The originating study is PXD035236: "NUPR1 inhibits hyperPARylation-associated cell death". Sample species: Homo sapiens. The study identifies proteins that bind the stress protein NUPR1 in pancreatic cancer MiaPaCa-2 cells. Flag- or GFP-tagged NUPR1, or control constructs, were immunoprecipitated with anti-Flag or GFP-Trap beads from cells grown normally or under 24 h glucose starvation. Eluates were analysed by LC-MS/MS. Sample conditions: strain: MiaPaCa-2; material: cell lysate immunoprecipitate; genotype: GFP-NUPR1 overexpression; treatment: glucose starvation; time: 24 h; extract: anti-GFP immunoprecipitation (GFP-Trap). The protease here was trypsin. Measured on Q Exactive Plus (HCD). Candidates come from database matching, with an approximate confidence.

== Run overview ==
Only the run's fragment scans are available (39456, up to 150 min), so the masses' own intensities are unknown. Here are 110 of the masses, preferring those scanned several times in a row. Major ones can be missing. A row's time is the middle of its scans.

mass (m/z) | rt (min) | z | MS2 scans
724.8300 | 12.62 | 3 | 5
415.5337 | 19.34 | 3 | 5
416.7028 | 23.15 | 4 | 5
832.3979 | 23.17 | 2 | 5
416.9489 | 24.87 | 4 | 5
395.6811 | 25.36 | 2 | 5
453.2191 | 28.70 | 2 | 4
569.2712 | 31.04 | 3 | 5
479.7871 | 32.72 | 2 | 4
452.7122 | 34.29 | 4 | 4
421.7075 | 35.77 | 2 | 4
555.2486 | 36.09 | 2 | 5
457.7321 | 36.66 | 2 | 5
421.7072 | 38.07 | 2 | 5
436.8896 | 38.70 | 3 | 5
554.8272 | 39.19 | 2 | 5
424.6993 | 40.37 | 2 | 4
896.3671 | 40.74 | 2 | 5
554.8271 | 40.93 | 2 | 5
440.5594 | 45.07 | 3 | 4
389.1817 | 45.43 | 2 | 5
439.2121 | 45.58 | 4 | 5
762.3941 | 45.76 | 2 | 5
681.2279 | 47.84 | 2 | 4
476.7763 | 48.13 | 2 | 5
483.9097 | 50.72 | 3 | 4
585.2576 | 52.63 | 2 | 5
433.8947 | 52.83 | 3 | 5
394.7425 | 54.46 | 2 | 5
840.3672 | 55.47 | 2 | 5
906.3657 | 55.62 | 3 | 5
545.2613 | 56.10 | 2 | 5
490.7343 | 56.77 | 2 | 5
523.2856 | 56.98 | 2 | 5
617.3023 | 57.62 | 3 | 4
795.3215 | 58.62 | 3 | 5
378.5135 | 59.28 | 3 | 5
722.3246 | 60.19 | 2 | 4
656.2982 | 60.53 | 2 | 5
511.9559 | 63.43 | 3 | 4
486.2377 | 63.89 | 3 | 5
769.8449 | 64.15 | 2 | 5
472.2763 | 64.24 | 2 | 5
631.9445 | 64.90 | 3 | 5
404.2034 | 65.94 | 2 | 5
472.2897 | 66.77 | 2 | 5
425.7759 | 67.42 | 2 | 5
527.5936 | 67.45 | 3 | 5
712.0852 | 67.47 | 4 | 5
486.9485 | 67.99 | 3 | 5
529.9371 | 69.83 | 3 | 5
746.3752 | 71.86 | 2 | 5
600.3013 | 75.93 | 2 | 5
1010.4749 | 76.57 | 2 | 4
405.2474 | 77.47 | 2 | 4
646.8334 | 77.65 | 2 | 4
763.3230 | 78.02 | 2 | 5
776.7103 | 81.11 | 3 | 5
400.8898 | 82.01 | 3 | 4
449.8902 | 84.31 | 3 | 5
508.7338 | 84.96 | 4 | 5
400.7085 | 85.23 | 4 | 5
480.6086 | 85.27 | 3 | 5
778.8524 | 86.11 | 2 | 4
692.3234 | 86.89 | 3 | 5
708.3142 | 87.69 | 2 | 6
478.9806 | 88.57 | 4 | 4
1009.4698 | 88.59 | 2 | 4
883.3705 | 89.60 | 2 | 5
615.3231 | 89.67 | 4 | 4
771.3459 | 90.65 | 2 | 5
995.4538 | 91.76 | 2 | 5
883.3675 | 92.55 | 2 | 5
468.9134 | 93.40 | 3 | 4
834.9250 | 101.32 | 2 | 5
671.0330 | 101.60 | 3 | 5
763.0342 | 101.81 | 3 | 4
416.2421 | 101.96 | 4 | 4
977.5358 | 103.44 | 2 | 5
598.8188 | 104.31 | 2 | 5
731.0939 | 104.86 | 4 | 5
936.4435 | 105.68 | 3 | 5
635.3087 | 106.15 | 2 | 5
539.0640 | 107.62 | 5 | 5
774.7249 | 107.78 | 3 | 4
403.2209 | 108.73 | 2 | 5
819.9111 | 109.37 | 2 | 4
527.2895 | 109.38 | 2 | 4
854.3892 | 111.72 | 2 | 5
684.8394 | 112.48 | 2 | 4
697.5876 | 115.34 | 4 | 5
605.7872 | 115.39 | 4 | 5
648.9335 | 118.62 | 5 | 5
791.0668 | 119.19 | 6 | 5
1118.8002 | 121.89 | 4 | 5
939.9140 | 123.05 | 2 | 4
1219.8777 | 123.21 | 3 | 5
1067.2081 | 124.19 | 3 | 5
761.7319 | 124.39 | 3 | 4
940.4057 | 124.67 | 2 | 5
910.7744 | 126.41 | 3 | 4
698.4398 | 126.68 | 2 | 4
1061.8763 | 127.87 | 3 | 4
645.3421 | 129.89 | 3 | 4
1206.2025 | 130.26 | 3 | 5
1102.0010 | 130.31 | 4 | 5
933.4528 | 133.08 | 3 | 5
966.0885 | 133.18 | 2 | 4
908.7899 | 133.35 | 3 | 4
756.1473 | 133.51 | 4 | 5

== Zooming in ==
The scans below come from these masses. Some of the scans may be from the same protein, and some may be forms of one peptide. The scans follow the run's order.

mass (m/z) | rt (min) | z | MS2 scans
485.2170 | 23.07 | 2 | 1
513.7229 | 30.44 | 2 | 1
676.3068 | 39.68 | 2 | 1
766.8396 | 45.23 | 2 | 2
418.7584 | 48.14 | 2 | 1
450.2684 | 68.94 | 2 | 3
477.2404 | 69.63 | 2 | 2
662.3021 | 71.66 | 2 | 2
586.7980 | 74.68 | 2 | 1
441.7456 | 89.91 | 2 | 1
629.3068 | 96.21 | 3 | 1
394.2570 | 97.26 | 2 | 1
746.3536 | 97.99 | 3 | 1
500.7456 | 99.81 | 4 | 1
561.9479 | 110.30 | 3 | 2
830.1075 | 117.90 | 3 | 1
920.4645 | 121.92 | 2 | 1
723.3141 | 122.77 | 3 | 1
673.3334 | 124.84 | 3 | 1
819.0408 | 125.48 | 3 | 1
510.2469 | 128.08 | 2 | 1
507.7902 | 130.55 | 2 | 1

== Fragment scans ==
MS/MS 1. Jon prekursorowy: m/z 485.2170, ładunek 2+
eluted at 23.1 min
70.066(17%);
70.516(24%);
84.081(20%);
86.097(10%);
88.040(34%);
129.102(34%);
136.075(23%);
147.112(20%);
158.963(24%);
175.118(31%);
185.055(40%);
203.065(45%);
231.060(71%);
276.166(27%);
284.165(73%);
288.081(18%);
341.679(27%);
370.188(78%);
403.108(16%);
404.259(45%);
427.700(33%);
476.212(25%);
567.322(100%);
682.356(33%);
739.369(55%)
Ranked matches:
1. DDGN[Deamidated]YKTR (high, 99%)
From: Green fluorescent protein (GFP, P42212, Aequorea victoria)
Ions assigned: 84.08 [Imm-K-NH3]; 88.04 [a1]; 136.08 [Imm-Y]; 175.12 [y1]; 203.07 [a2]; 231.06 [b2]; 276.17 [y2]; 284.17 [y4++]; 288.08 [b3]; 341.68 [y5++]; 370.19 [y6++]; 403.11 [b4]; 404.26 [y3]; 427.70 [y7++]; 476.21 [precursor-H2O++]; 567.32 [y4]; 739.37 [y6]

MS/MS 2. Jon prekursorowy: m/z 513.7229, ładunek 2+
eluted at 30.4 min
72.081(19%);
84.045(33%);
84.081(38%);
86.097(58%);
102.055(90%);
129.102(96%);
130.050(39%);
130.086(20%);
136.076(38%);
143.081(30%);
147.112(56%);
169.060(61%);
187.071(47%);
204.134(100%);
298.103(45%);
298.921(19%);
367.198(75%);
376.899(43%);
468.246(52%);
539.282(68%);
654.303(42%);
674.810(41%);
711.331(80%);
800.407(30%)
Ranked matches:
1. EGEGDATYGK (high, 99%)
From: Green fluorescent protein (GFP, P42212, Aequorea victoria)
Ions assigned: 84.05 [Imm-E-H2O]; 84.08 [Imm-K-NH3]; 102.06 [a1]; 129.10 [y1-H2O]; 130.09 [y1-NH3]; 136.08 [Imm-Y]; 147.11 [y1]; 169.06 [b2-H2O]; 187.07 [b2]; 204.13 [y2]; 298.10 [b3-H2O]; 367.20 [y3]; 468.25 [y4]; 539.28 [y5]; 654.30 [y6]; 711.33 [y7]

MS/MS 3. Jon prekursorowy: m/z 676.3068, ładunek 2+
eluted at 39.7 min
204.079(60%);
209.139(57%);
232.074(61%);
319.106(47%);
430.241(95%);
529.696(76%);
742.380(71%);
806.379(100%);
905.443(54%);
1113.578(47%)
Ranked matches:
1. C[Carbamidomethyl]ASQVGM[Oxidation]TAPGTR (fairly high, 90%)
From: Calponin-2 (CNN2, Q99439)
Ions assigned: 204.08 [a2]; 232.07 [b2]; 319.11 [b3]; 430.24 [y4]; 742.38 [y8-CH4SO]; 806.38 [y8]; 905.44 [y9]

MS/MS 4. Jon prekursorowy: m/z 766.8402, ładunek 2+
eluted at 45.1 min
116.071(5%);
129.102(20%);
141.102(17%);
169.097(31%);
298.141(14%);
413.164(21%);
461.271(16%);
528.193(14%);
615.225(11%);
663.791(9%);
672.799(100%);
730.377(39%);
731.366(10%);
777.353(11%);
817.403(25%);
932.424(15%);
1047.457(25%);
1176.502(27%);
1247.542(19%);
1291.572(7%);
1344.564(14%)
Ranked matches:
1. STPAEDDSPGDSQVK (high, 99%)
From: Isoform 4 of LIM domain and actin-binding protein 1 (LIMA1, Q9UHB6-4)
Ions assigned: 129.10 [y1-H2O]; 141.10 [internal-PA-CO]; 169.10 [internal-PA]; 298.14 [internal-PAE]; 413.16 [internal-PAED]; 461.27 [y4]; 528.19 [internal-PAEDD]; 615.23 [internal-PAEDDS]; 663.79 [y13-H2O++]; 672.80 [y13++]; 730.38 [y7]; 817.40 [y8]; 932.42 [y9]; 1047.46 [y10]; 1176.50 [y11]; 1247.54 [y12]

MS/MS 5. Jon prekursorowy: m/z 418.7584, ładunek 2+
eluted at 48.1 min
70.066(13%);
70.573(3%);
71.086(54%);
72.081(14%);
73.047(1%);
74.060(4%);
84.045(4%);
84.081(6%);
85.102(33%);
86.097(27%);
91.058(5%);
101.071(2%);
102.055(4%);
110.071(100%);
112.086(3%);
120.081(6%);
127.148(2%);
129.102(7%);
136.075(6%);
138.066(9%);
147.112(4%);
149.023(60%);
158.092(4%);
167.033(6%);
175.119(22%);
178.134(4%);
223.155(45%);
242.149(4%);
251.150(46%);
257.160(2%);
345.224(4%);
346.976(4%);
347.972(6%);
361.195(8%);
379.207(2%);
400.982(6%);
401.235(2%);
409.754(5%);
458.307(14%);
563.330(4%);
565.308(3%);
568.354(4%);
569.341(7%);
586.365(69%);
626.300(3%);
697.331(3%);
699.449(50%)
Ranked matches:
1. HLQLAVR (high, 99%)
From: Histone H2A type 2-B (H2AC21, Q8IUE6)
Ions assigned: 72.08 [Imm-V]; 84.05 [Imm-Q-NH3]; 86.10 [Imm-L/I]; 101.07 [Imm-Q]; 110.07 [Imm-H]; 112.09 [Imm-R-NH3]; 158.09 [y1-NH3]; 175.12 [y1]; 223.16 [a2]; 242.15 [internal-LQ]; 251.15 [b2]; 257.16 [y2-NH3]; 345.22 [y3]; 361.20 [b3-H2O]; 379.21 [b3]; 409.75 [precursor-H2O++]; 458.31 [y4]; 563.33 [b5]; 569.34 [y5-NH3]; 586.37 [y5]; 699.45 [y6]

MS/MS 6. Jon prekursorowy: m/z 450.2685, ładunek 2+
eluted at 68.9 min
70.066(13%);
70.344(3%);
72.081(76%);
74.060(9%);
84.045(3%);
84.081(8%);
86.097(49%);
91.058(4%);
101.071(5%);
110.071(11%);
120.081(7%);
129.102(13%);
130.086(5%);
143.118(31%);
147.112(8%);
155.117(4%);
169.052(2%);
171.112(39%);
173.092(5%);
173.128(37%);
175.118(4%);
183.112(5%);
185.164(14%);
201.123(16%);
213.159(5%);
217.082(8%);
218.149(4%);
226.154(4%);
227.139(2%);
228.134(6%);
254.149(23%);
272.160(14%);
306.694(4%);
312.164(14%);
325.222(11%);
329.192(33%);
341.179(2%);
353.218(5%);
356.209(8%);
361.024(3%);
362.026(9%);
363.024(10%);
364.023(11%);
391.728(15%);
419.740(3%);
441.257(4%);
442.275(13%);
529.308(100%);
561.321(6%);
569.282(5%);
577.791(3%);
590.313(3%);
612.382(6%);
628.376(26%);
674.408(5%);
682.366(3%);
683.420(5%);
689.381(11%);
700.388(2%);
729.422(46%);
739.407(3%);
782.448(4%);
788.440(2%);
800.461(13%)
Ranked matches: no confident match

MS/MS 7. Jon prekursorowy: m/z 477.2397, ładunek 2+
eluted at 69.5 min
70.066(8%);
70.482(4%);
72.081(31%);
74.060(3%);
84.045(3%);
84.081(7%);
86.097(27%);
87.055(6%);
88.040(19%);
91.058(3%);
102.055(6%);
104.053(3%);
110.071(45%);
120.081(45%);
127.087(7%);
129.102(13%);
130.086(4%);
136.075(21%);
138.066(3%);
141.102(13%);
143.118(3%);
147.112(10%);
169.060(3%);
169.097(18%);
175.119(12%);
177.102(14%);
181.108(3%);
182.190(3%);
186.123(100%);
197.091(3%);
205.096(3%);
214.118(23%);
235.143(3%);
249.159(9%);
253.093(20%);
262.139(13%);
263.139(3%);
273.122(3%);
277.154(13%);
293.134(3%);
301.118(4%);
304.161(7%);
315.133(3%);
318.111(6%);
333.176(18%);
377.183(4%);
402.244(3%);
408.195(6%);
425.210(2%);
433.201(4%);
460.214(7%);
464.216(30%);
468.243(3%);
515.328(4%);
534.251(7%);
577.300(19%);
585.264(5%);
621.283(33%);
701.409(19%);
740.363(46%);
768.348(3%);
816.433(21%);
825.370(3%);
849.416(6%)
Ranked matches:
1. KGSTFEER (fairly high, 95%)
From: Isoform 4 of Insulin-like growth factor 1 (IGF1, P05019-4)
Ions assigned: 74.06 [Imm-T]; 84.05 [Imm-E-H2O]; 84.08 [Imm-K-NH3]; 102.06 [Imm-E]; 120.08 [Imm-F]; 169.10 [b2-NH3]; 175.12 [y1]; 186.12 [b2]; 304.16 [y2]; 433.20 [y3]; 768.35 [y6]; 825.37 [y7]

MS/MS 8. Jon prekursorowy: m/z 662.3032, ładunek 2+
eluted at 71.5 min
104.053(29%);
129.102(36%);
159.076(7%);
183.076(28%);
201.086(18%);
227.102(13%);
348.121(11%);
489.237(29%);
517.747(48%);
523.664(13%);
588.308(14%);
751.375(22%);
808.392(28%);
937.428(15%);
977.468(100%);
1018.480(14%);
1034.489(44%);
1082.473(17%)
Ranked matches:
1. SAMPEGYVQE[Carbamidomethyl]R (medium, 70%)
2. anything else (very low, 30%)
From: Green fluorescent protein (GFP, P42212, Aequorea victoria), if the peptide is right
Ions assigned: 104.05 [Imm-M]; 159.08 [b2]; 227.10 [internal-PE]; 489.24 [y3]; 517.75 [y8++]; 588.31 [y4]; 751.38 [y5]; 808.39 [y6]; 937.43 [y7]; 1034.49 [y8]

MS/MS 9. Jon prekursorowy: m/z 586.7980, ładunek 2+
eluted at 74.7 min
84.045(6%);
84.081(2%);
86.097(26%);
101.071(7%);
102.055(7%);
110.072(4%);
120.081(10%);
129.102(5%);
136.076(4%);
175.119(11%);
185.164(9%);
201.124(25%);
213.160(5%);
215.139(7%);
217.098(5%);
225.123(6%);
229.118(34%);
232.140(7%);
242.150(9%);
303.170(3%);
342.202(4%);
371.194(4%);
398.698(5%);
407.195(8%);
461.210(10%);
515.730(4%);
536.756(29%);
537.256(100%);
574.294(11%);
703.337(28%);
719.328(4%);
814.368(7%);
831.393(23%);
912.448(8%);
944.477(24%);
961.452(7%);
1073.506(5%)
Ranked matches:
1. DLIDQLGEGGR (low, 60%)
2. anything else (low, 40%)
From: Putative uncharacterized protein MYH16 (MYH16, Q9H6N6), if the peptide is right
Ions assigned: 84.05 [Imm-E-H2O]; 86.10 [Imm-L/I]; 101.07 [Imm-Q]; 102.06 [Imm-E]; 175.12 [y1]; 201.12 [a2]; 229.12 [b2]; 232.14 [y2]; 342.20 [b3]; 407.20 [y8-H2O++]; 814.37 [y8-NH3]; 831.39 [y8]; 944.48 [y9]

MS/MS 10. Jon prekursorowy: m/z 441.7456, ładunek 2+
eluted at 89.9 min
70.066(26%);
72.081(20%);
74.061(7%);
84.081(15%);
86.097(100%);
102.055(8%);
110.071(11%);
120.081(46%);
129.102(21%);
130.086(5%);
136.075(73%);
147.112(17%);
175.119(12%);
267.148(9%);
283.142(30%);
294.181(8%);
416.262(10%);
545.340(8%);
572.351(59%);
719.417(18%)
Ranked matches:
1. YFGVLQR (medium, 80%)
2. anything else (very low, 20%)
From: Nurim (NRM, Q8IXM6), if the peptide is right
Ions assigned: 72.08 [Imm-V]; 86.10 [Imm-L/I]; 120.08 [Imm-F]; 136.08 [Imm-Y]; 175.12 [y1]; 283.14 [a2]; 416.26 [y3]; 572.35 [y5]; 719.42 [y6]

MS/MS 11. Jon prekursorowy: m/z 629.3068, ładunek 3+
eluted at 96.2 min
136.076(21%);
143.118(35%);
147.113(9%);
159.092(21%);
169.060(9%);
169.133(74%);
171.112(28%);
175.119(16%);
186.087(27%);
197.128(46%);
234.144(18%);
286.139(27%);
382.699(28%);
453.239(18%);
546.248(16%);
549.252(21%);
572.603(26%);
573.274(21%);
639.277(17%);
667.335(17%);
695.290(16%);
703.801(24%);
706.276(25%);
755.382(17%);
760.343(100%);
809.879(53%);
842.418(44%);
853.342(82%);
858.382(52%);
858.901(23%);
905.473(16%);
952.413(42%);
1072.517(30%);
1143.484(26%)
Ranked matches:
1. VAPVLETSHVFC[Carbamidomethyl]C[Carbamidomethyl]PNR (high, 99%)
From: Elongator complex protein 2 (ELP2, Q6IA86)
Ions assigned: 143.12 [a2]; 169.13 [internal-PV-CO]; 171.11 [b2]; 175.12 [y1]; 197.13 [internal-PV]; 546.25 [y4]; 572.60 [y14+++]; 639.28 [y10++]; 695.29 [y11-NH3++]; 703.80 [y11++]; 706.28 [y5]; 760.34 [y12++]; 809.88 [y13++]; 853.34 [y6]; 952.41 [y7]

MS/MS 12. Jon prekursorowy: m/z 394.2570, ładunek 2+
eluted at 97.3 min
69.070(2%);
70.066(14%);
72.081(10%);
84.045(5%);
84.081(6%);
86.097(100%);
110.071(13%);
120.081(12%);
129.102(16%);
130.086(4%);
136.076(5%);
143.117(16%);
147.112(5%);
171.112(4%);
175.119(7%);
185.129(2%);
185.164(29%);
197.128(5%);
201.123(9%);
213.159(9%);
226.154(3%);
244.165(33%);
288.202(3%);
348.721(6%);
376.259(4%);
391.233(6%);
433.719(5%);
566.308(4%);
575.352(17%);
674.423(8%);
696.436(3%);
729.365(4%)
Ranked matches:
1. IVALFPK (high, 99%)
From: Glycogen phosphorylase, liver form (PYGL, P06737)
Ions assigned: 70.07 [Imm-P]; 72.08 [Imm-V]; 84.08 [Imm-K-NH3]; 86.10 [Imm-L/I]; 120.08 [Imm-F]; 129.10 [y1-H2O]; 130.09 [y1-NH3]; 143.12 [internal-VA-CO]; 147.11 [y1]; 171.11 [internal-VA]; 185.13 [internal-AL]; 185.16 [a2]; 213.16 [b2]; 226.15 [y2-H2O]; 244.17 [y2]; 391.23 [y3]; 575.35 [y5]; 674.42 [y6]

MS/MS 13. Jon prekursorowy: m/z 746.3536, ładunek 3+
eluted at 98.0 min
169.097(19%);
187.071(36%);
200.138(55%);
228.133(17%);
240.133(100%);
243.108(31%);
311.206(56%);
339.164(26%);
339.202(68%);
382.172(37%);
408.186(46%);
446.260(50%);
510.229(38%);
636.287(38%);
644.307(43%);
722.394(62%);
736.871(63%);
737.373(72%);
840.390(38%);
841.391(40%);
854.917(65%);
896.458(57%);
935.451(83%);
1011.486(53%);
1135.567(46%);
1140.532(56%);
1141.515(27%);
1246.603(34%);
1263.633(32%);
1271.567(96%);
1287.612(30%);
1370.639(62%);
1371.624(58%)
Ranked matches: unassigned

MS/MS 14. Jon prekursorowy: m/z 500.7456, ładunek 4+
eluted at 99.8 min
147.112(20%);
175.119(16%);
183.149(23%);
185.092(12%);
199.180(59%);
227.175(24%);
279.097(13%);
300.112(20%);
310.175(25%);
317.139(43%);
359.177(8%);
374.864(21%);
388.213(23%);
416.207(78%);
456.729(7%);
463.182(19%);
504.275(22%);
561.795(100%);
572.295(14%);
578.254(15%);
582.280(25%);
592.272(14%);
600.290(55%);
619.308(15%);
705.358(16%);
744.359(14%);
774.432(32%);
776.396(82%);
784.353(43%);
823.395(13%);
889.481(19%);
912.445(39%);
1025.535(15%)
Ranked matches:
1. C[Carbamidomethyl]RVPSYDPLKMDEVYK (high, 99%)
From: 5'-nucleotidase (NT5E, P21589)
Ions assigned: 147.11 [y1]; 185.09 [internal-PS]; 279.10 [internal-YD]; 300.11 [b2-NH3]; 310.18 [y2]; 317.14 [b2]; 374.86 [y9+++]; 388.21 [a3]; 416.21 [b3]; 456.73 [y7++]; 463.18 [internal-PSYD]; 561.80 [y9++]; 572.30 [a5]; 582.28 [b5-H2O]; 600.29 [b5]; 619.31 [y10++]; 744.36 [y12++]; 784.35 [y6]; 912.45 [y7]; 1025.54 [y8]

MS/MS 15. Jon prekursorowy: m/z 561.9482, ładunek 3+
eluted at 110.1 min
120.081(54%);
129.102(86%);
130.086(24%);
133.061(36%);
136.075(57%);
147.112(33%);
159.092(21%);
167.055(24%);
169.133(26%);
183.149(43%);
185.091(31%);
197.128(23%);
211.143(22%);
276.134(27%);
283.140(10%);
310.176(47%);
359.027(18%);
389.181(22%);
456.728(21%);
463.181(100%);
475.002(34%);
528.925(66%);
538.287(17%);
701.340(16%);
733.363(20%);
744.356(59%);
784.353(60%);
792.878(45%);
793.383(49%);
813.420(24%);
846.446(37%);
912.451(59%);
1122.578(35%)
Compared with scan 14, this peptide measures about 316.13 Da lighter. Shared peaks include scan 14's y1, y2, y6, y7, y7++ and y12++.
Ranked matches:
1. VPSYDPLKMDEVYK (high, 99%)
From: 5'-nucleotidase (NT5E, P21589)
Ions assigned: 129.10 [y1-H2O]; 130.09 [y1-NH3]; 136.08 [Imm-Y]; 147.11 [y1]; 169.13 [a2]; 183.15 [internal-PL-CO]; 185.09 [internal-PS]; 197.13 [b2]; 211.14 [internal-PL]; 310.18 [y2]; 456.73 [y7++]; 463.18 [internal-PSYD]; 528.93 [y13+++]; 538.29 [y4]; 744.36 [y12++]; 784.35 [y6]; 792.88 [y13++]; 793.38 [y13++ 13C]; 912.45 [y7]; 1122.58 [y9]

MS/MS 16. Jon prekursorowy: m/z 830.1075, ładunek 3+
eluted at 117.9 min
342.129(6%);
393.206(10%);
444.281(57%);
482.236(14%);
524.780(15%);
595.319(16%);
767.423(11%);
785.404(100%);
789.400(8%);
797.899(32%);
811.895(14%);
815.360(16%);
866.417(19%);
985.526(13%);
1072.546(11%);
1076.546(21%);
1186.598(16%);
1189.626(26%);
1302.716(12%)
Ranked matches:
1. GNVISSHGNPILLNSSIPEDPSIK (fairly high, 90%)
From: 5'-nucleotidase (NT5E, P21589)
Ions assigned: 342.13 [internal-PED]; 393.21 [y7++]; 444.28 [y4]; 482.24 [b10++]; 595.32 [b12++]; 785.40 [y7]; 866.42 [b9]; 985.53 [y9]; 1072.55 [y10]; 1076.55 [b11]; 1186.60 [y11]; 1189.63 [b12]; 1302.72 [b13]

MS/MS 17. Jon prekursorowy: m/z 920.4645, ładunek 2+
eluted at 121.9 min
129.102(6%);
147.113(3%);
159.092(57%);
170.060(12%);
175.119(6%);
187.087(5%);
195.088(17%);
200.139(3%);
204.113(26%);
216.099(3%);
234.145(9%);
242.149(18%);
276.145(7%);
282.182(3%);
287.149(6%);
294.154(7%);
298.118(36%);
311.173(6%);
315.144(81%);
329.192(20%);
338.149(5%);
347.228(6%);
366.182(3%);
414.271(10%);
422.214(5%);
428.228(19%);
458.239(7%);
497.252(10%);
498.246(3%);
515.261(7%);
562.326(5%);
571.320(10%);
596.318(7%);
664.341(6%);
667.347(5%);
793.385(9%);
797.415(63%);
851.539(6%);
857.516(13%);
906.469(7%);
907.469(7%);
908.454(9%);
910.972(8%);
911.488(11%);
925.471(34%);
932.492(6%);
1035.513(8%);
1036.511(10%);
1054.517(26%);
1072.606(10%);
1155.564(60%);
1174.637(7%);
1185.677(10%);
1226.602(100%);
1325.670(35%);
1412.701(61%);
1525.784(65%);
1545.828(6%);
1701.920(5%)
Ranked matches:
1. WQLSVATEQPELEGPR (high, 99%)
From: Nucleolar RNA helicase 2 (DDX21, Q9NR30)
Ions assigned: 159.09 [Imm-W]; 175.12 [y1]; 242.15 [internal-QL]; 287.15 [a2]; 298.12 [b2-NH3]; 315.14 [b2]; 329.19 [y3]; 428.23 [b3]; 458.24 [y4]; 497.25 [b4-H2O]; 515.26 [b4]; 571.32 [y5]; 596.32 [b5-H2O]; 797.42 [y7]; 907.47 [y8-H2O]; 908.45 [y8-NH3]; 925.47 [y8]; 1036.51 [y9-H2O]; 1054.52 [y9]; 1155.56 [y10]; 1226.60 [y11]; 1325.67 [y12]; 1412.70 [y13]; 1525.78 [y14]

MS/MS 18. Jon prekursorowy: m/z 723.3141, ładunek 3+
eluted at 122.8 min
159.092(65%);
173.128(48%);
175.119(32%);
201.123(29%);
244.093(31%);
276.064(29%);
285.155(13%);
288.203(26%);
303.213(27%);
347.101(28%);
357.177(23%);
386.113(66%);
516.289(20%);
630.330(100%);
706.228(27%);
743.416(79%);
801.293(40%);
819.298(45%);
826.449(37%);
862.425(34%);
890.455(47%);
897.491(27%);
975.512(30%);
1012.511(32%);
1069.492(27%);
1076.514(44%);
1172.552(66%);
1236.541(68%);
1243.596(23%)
Ranked matches:
1. EC[Carbamidomethyl]NMGNLIC[Carbamidomethyl]DAM[Oxidation]INNNLR (high, 99%)
From: 5'-nucleotidase (NT5E, P21589)
Ions assigned: 175.12 [y1]; 276.06 [internal-C[Carbamidomethyl]D]; 285.16 [internal-GNL]; 288.20 [y2]; 347.10 [internal-C[Carbamidomethyl]DA]; 386.11 [b3-H2O]; 516.29 [y4]; 630.33 [y5]; 706.23 [b6]; 743.42 [y6]; 826.45 [y7-CH4SO]; 890.46 [y7]; 897.49 [y8-CH4SO]; 1012.51 [y9-CH4SO]; 1076.51 [y9]; 1172.55 [y10-CH4SO]; 1236.54 [y10]

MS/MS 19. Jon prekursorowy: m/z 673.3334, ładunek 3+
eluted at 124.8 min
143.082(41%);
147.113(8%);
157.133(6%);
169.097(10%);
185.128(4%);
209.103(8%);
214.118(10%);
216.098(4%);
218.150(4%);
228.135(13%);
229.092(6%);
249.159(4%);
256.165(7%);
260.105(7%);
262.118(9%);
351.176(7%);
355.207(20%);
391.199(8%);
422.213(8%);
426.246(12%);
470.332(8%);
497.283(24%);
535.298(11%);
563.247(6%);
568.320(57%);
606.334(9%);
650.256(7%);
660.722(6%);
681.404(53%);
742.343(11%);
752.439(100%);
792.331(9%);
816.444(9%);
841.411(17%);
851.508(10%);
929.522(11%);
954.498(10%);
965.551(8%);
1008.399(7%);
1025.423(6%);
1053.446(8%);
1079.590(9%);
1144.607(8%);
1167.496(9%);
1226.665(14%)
Ranked matches:
1. AAAN[Deamidated]GFC[Carbamidomethyl]VFNNVAIAAAHAK (fairly high, 95%)
From: Polyamine deacetylase HDAC10 (HDAC10, Q969S8)
Ions assigned: 143.08 [b2]; 147.11 [y1]; 157.13 [internal-AI-CO]; 185.13 [internal-AI]; 209.10 [internal-AH]; 214.12 [b3]; 218.15 [y2]; 229.09 [internal-NN]; 256.17 [internal-AIA]; 260.11 [internal-C[Carbamidomethyl]V]; 262.12 [internal-FN]; 351.18 [internal-AAAH]; 355.21 [y3]; 426.25 [y4]; 497.28 [y5]; 568.32 [y6]; 681.40 [y7]; 752.44 [y8]; 792.33 [b8]; 851.51 [y9]; 965.55 [y10]; 1053.45 [b10]; 1079.59 [y11]; 1167.50 [b11]; 1226.67 [y12]

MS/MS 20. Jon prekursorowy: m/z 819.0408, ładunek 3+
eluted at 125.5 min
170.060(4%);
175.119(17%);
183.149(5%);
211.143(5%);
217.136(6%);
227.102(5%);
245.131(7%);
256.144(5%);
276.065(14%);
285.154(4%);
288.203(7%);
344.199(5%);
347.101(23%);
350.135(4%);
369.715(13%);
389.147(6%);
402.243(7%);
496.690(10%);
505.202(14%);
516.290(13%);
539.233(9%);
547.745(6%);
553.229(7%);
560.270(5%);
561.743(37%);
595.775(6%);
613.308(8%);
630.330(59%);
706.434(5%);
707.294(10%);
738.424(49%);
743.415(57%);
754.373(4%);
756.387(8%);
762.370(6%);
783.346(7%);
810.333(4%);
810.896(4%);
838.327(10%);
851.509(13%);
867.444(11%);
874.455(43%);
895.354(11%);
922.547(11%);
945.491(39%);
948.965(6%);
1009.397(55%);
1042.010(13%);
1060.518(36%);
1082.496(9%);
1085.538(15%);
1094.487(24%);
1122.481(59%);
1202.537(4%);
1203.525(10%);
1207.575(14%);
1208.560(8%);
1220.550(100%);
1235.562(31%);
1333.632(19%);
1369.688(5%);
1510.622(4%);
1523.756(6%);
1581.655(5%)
Against scan 18, the neutral mass is about 287.18 Da heavier. The peaks in common include scan 18's y1, y2, y4, y5 and y6.
Ranked matches:
1. FREC[Carbamidomethyl]NMGNLIC[Carbamidomethyl]DAMINNNLR (high, 99%)
From: 5'-nucleotidase (NT5E, P21589)
Ions assigned: 175.12 [y1]; 217.14 [internal-MI-CO]; 245.13 [internal-MI]; 276.07 [internal-C[Carbamidomethyl]D]; 285.15 [internal-GNL]; 288.20 [y2]; 347.10 [internal-C[Carbamidomethyl]DA]; 389.15 [internal-IC[Carbamidomethyl]D]; 402.24 [y3]; 496.69 [b8-NH3++]; 505.20 [b8++]; 516.29 [y4]; 553.23 [b9-NH3++]; 561.74 [b9++]; 613.31 [y5-NH3]; 630.33 [y5]; 707.29 [b5]; 743.42 [y6]; 810.33 [a6]; 838.33 [b6]; 874.46 [y7]; 895.35 [b7]; 945.49 [y8]; 1009.40 [b8]; 1060.52 [y9]; 1094.49 [a9]; 1122.48 [b9]; 1202.54 [y10-H2O]; 1203.53 [y10-NH3]; 1207.58 [a10]; 1220.55 [y10]; 1235.56 [b10]; 1333.63 [y11]; 1510.62 [b12]; 1581.66 [b13]

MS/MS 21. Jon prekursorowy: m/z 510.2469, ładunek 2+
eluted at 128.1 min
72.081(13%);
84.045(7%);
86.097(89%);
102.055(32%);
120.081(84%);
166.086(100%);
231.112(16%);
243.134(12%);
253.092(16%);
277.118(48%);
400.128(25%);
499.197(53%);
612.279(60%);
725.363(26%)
Ranked matches:
1. DHM[Oxidation]VLLEF (high, 99%)
From: Green fluorescent protein (GFP, P42212, Aequorea victoria)
Ions assigned: 72.08 [Imm-V]; 84.05 [Imm-E-H2O]; 86.10 [Imm-L/I]; 102.06 [Imm-E]; 120.08 [Imm-F]; 166.09 [y1]; 243.13 [internal-LE]; 253.09 [b2]; 277.12 [y2-H2O]; 400.13 [b3]; 499.20 [b4]; 612.28 [b5]; 725.36 [b6]

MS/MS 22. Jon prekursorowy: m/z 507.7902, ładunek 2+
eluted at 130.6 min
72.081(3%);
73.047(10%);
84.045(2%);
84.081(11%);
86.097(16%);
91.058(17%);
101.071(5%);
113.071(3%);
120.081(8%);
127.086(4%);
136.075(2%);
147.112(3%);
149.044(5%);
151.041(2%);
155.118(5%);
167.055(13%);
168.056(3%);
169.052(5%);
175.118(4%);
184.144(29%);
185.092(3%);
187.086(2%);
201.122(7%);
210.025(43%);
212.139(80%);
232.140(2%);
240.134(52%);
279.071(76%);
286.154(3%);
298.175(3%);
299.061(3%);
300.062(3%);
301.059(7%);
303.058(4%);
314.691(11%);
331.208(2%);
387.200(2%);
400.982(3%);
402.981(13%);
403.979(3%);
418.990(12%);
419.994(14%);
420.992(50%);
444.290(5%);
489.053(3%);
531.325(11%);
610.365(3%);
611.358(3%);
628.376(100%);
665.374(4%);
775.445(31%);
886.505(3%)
Ranked matches:
1. VWTPVEKR (fairly high, 90%)
From: Protein FAM53B (FAM53B, Q14153)
Ions assigned: 72.08 [Imm-V]; 84.05 [Imm-E-H2O]; 84.08 [Imm-K-NH3]; 175.12 [y1]; 286.15 [b2]; 314.69 [y5++]; 387.20 [b3]; 531.33 [y4]; 610.37 [y5-H2O]; 628.38 [y5]

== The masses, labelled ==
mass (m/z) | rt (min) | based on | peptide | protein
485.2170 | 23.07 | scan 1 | DDGN[Deamidated]YKTR | GFP
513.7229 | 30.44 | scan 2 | EGEGDATYGK | GFP
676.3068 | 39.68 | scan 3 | C[Carbamidomethyl]ASQVGM[Oxidation]TAPGTR | CNN2
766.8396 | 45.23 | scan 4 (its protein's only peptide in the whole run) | STPAEDDSPGDSQVK | LIMA1 (rests on one peptide)
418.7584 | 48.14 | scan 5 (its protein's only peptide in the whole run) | HLQLAVR | H2AC21 (rests on one peptide)
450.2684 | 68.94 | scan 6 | no label | -
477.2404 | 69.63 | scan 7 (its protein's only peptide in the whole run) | KGSTFEER | IGF1 (rests on one peptide)
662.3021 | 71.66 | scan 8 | SAMPEGYVQE[Carbamidomethyl]R (uncertain) | GFP, if the peptide is right
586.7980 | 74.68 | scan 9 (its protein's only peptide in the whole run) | DLIDQLGEGGR (uncertain) | MYH16, if the peptide is right (rests on one peptide)
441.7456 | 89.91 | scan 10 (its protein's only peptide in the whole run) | YFGVLQR (uncertain) | NRM, if the peptide is right (rests on one peptide)
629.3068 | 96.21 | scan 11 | VAPVLETSHVFC[Carbamidomethyl]C[Carbamidomethyl]PNR | ELP2
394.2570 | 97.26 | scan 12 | IVALFPK | PYGL
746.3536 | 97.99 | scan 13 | no label | -
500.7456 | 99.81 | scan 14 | C[Carbamidomethyl]RVPSYDPLKMDEVYK | NT5E
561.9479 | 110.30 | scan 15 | VPSYDPLKMDEVYK | NT5E
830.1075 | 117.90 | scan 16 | GNVISSHGNPILLNSSIPEDPSIK | NT5E
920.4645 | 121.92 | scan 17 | WQLSVATEQPELEGPR | DDX21
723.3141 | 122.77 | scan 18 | EC[Carbamidomethyl]NMGNLIC[Carbamidomethyl]DAM[Oxidation]INNNLR | NT5E
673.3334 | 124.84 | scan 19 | AAAN[Deamidated]GFC[Carbamidomethyl]VFNNVAIAAAHAK | HDAC10
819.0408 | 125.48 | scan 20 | FREC[Carbamidomethyl]NMGNLIC[Carbamidomethyl]DAMINNNLR | NT5E
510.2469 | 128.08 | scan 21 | DHM[Oxidation]VLLEF | GFP
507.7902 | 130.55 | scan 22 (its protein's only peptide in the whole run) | VWTPVEKR | FAM53B (rests on one peptide)

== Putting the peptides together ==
- Scans 1, 2 and 21: 3 peptides of Green fluorescent protein (GFP, P42212, Aequorea victoria). These scans cover residues 32-41, 102-109 and 216-223 of its 238 residues. Scan 8 may belong here too.
- Scans 14, 15, 16, 18 and 20: 5 peptides of 5'-nucleotidase (NT5E, P21589). These scans cover residues 298-321, 355-374 and 479-494 of its 574 residues.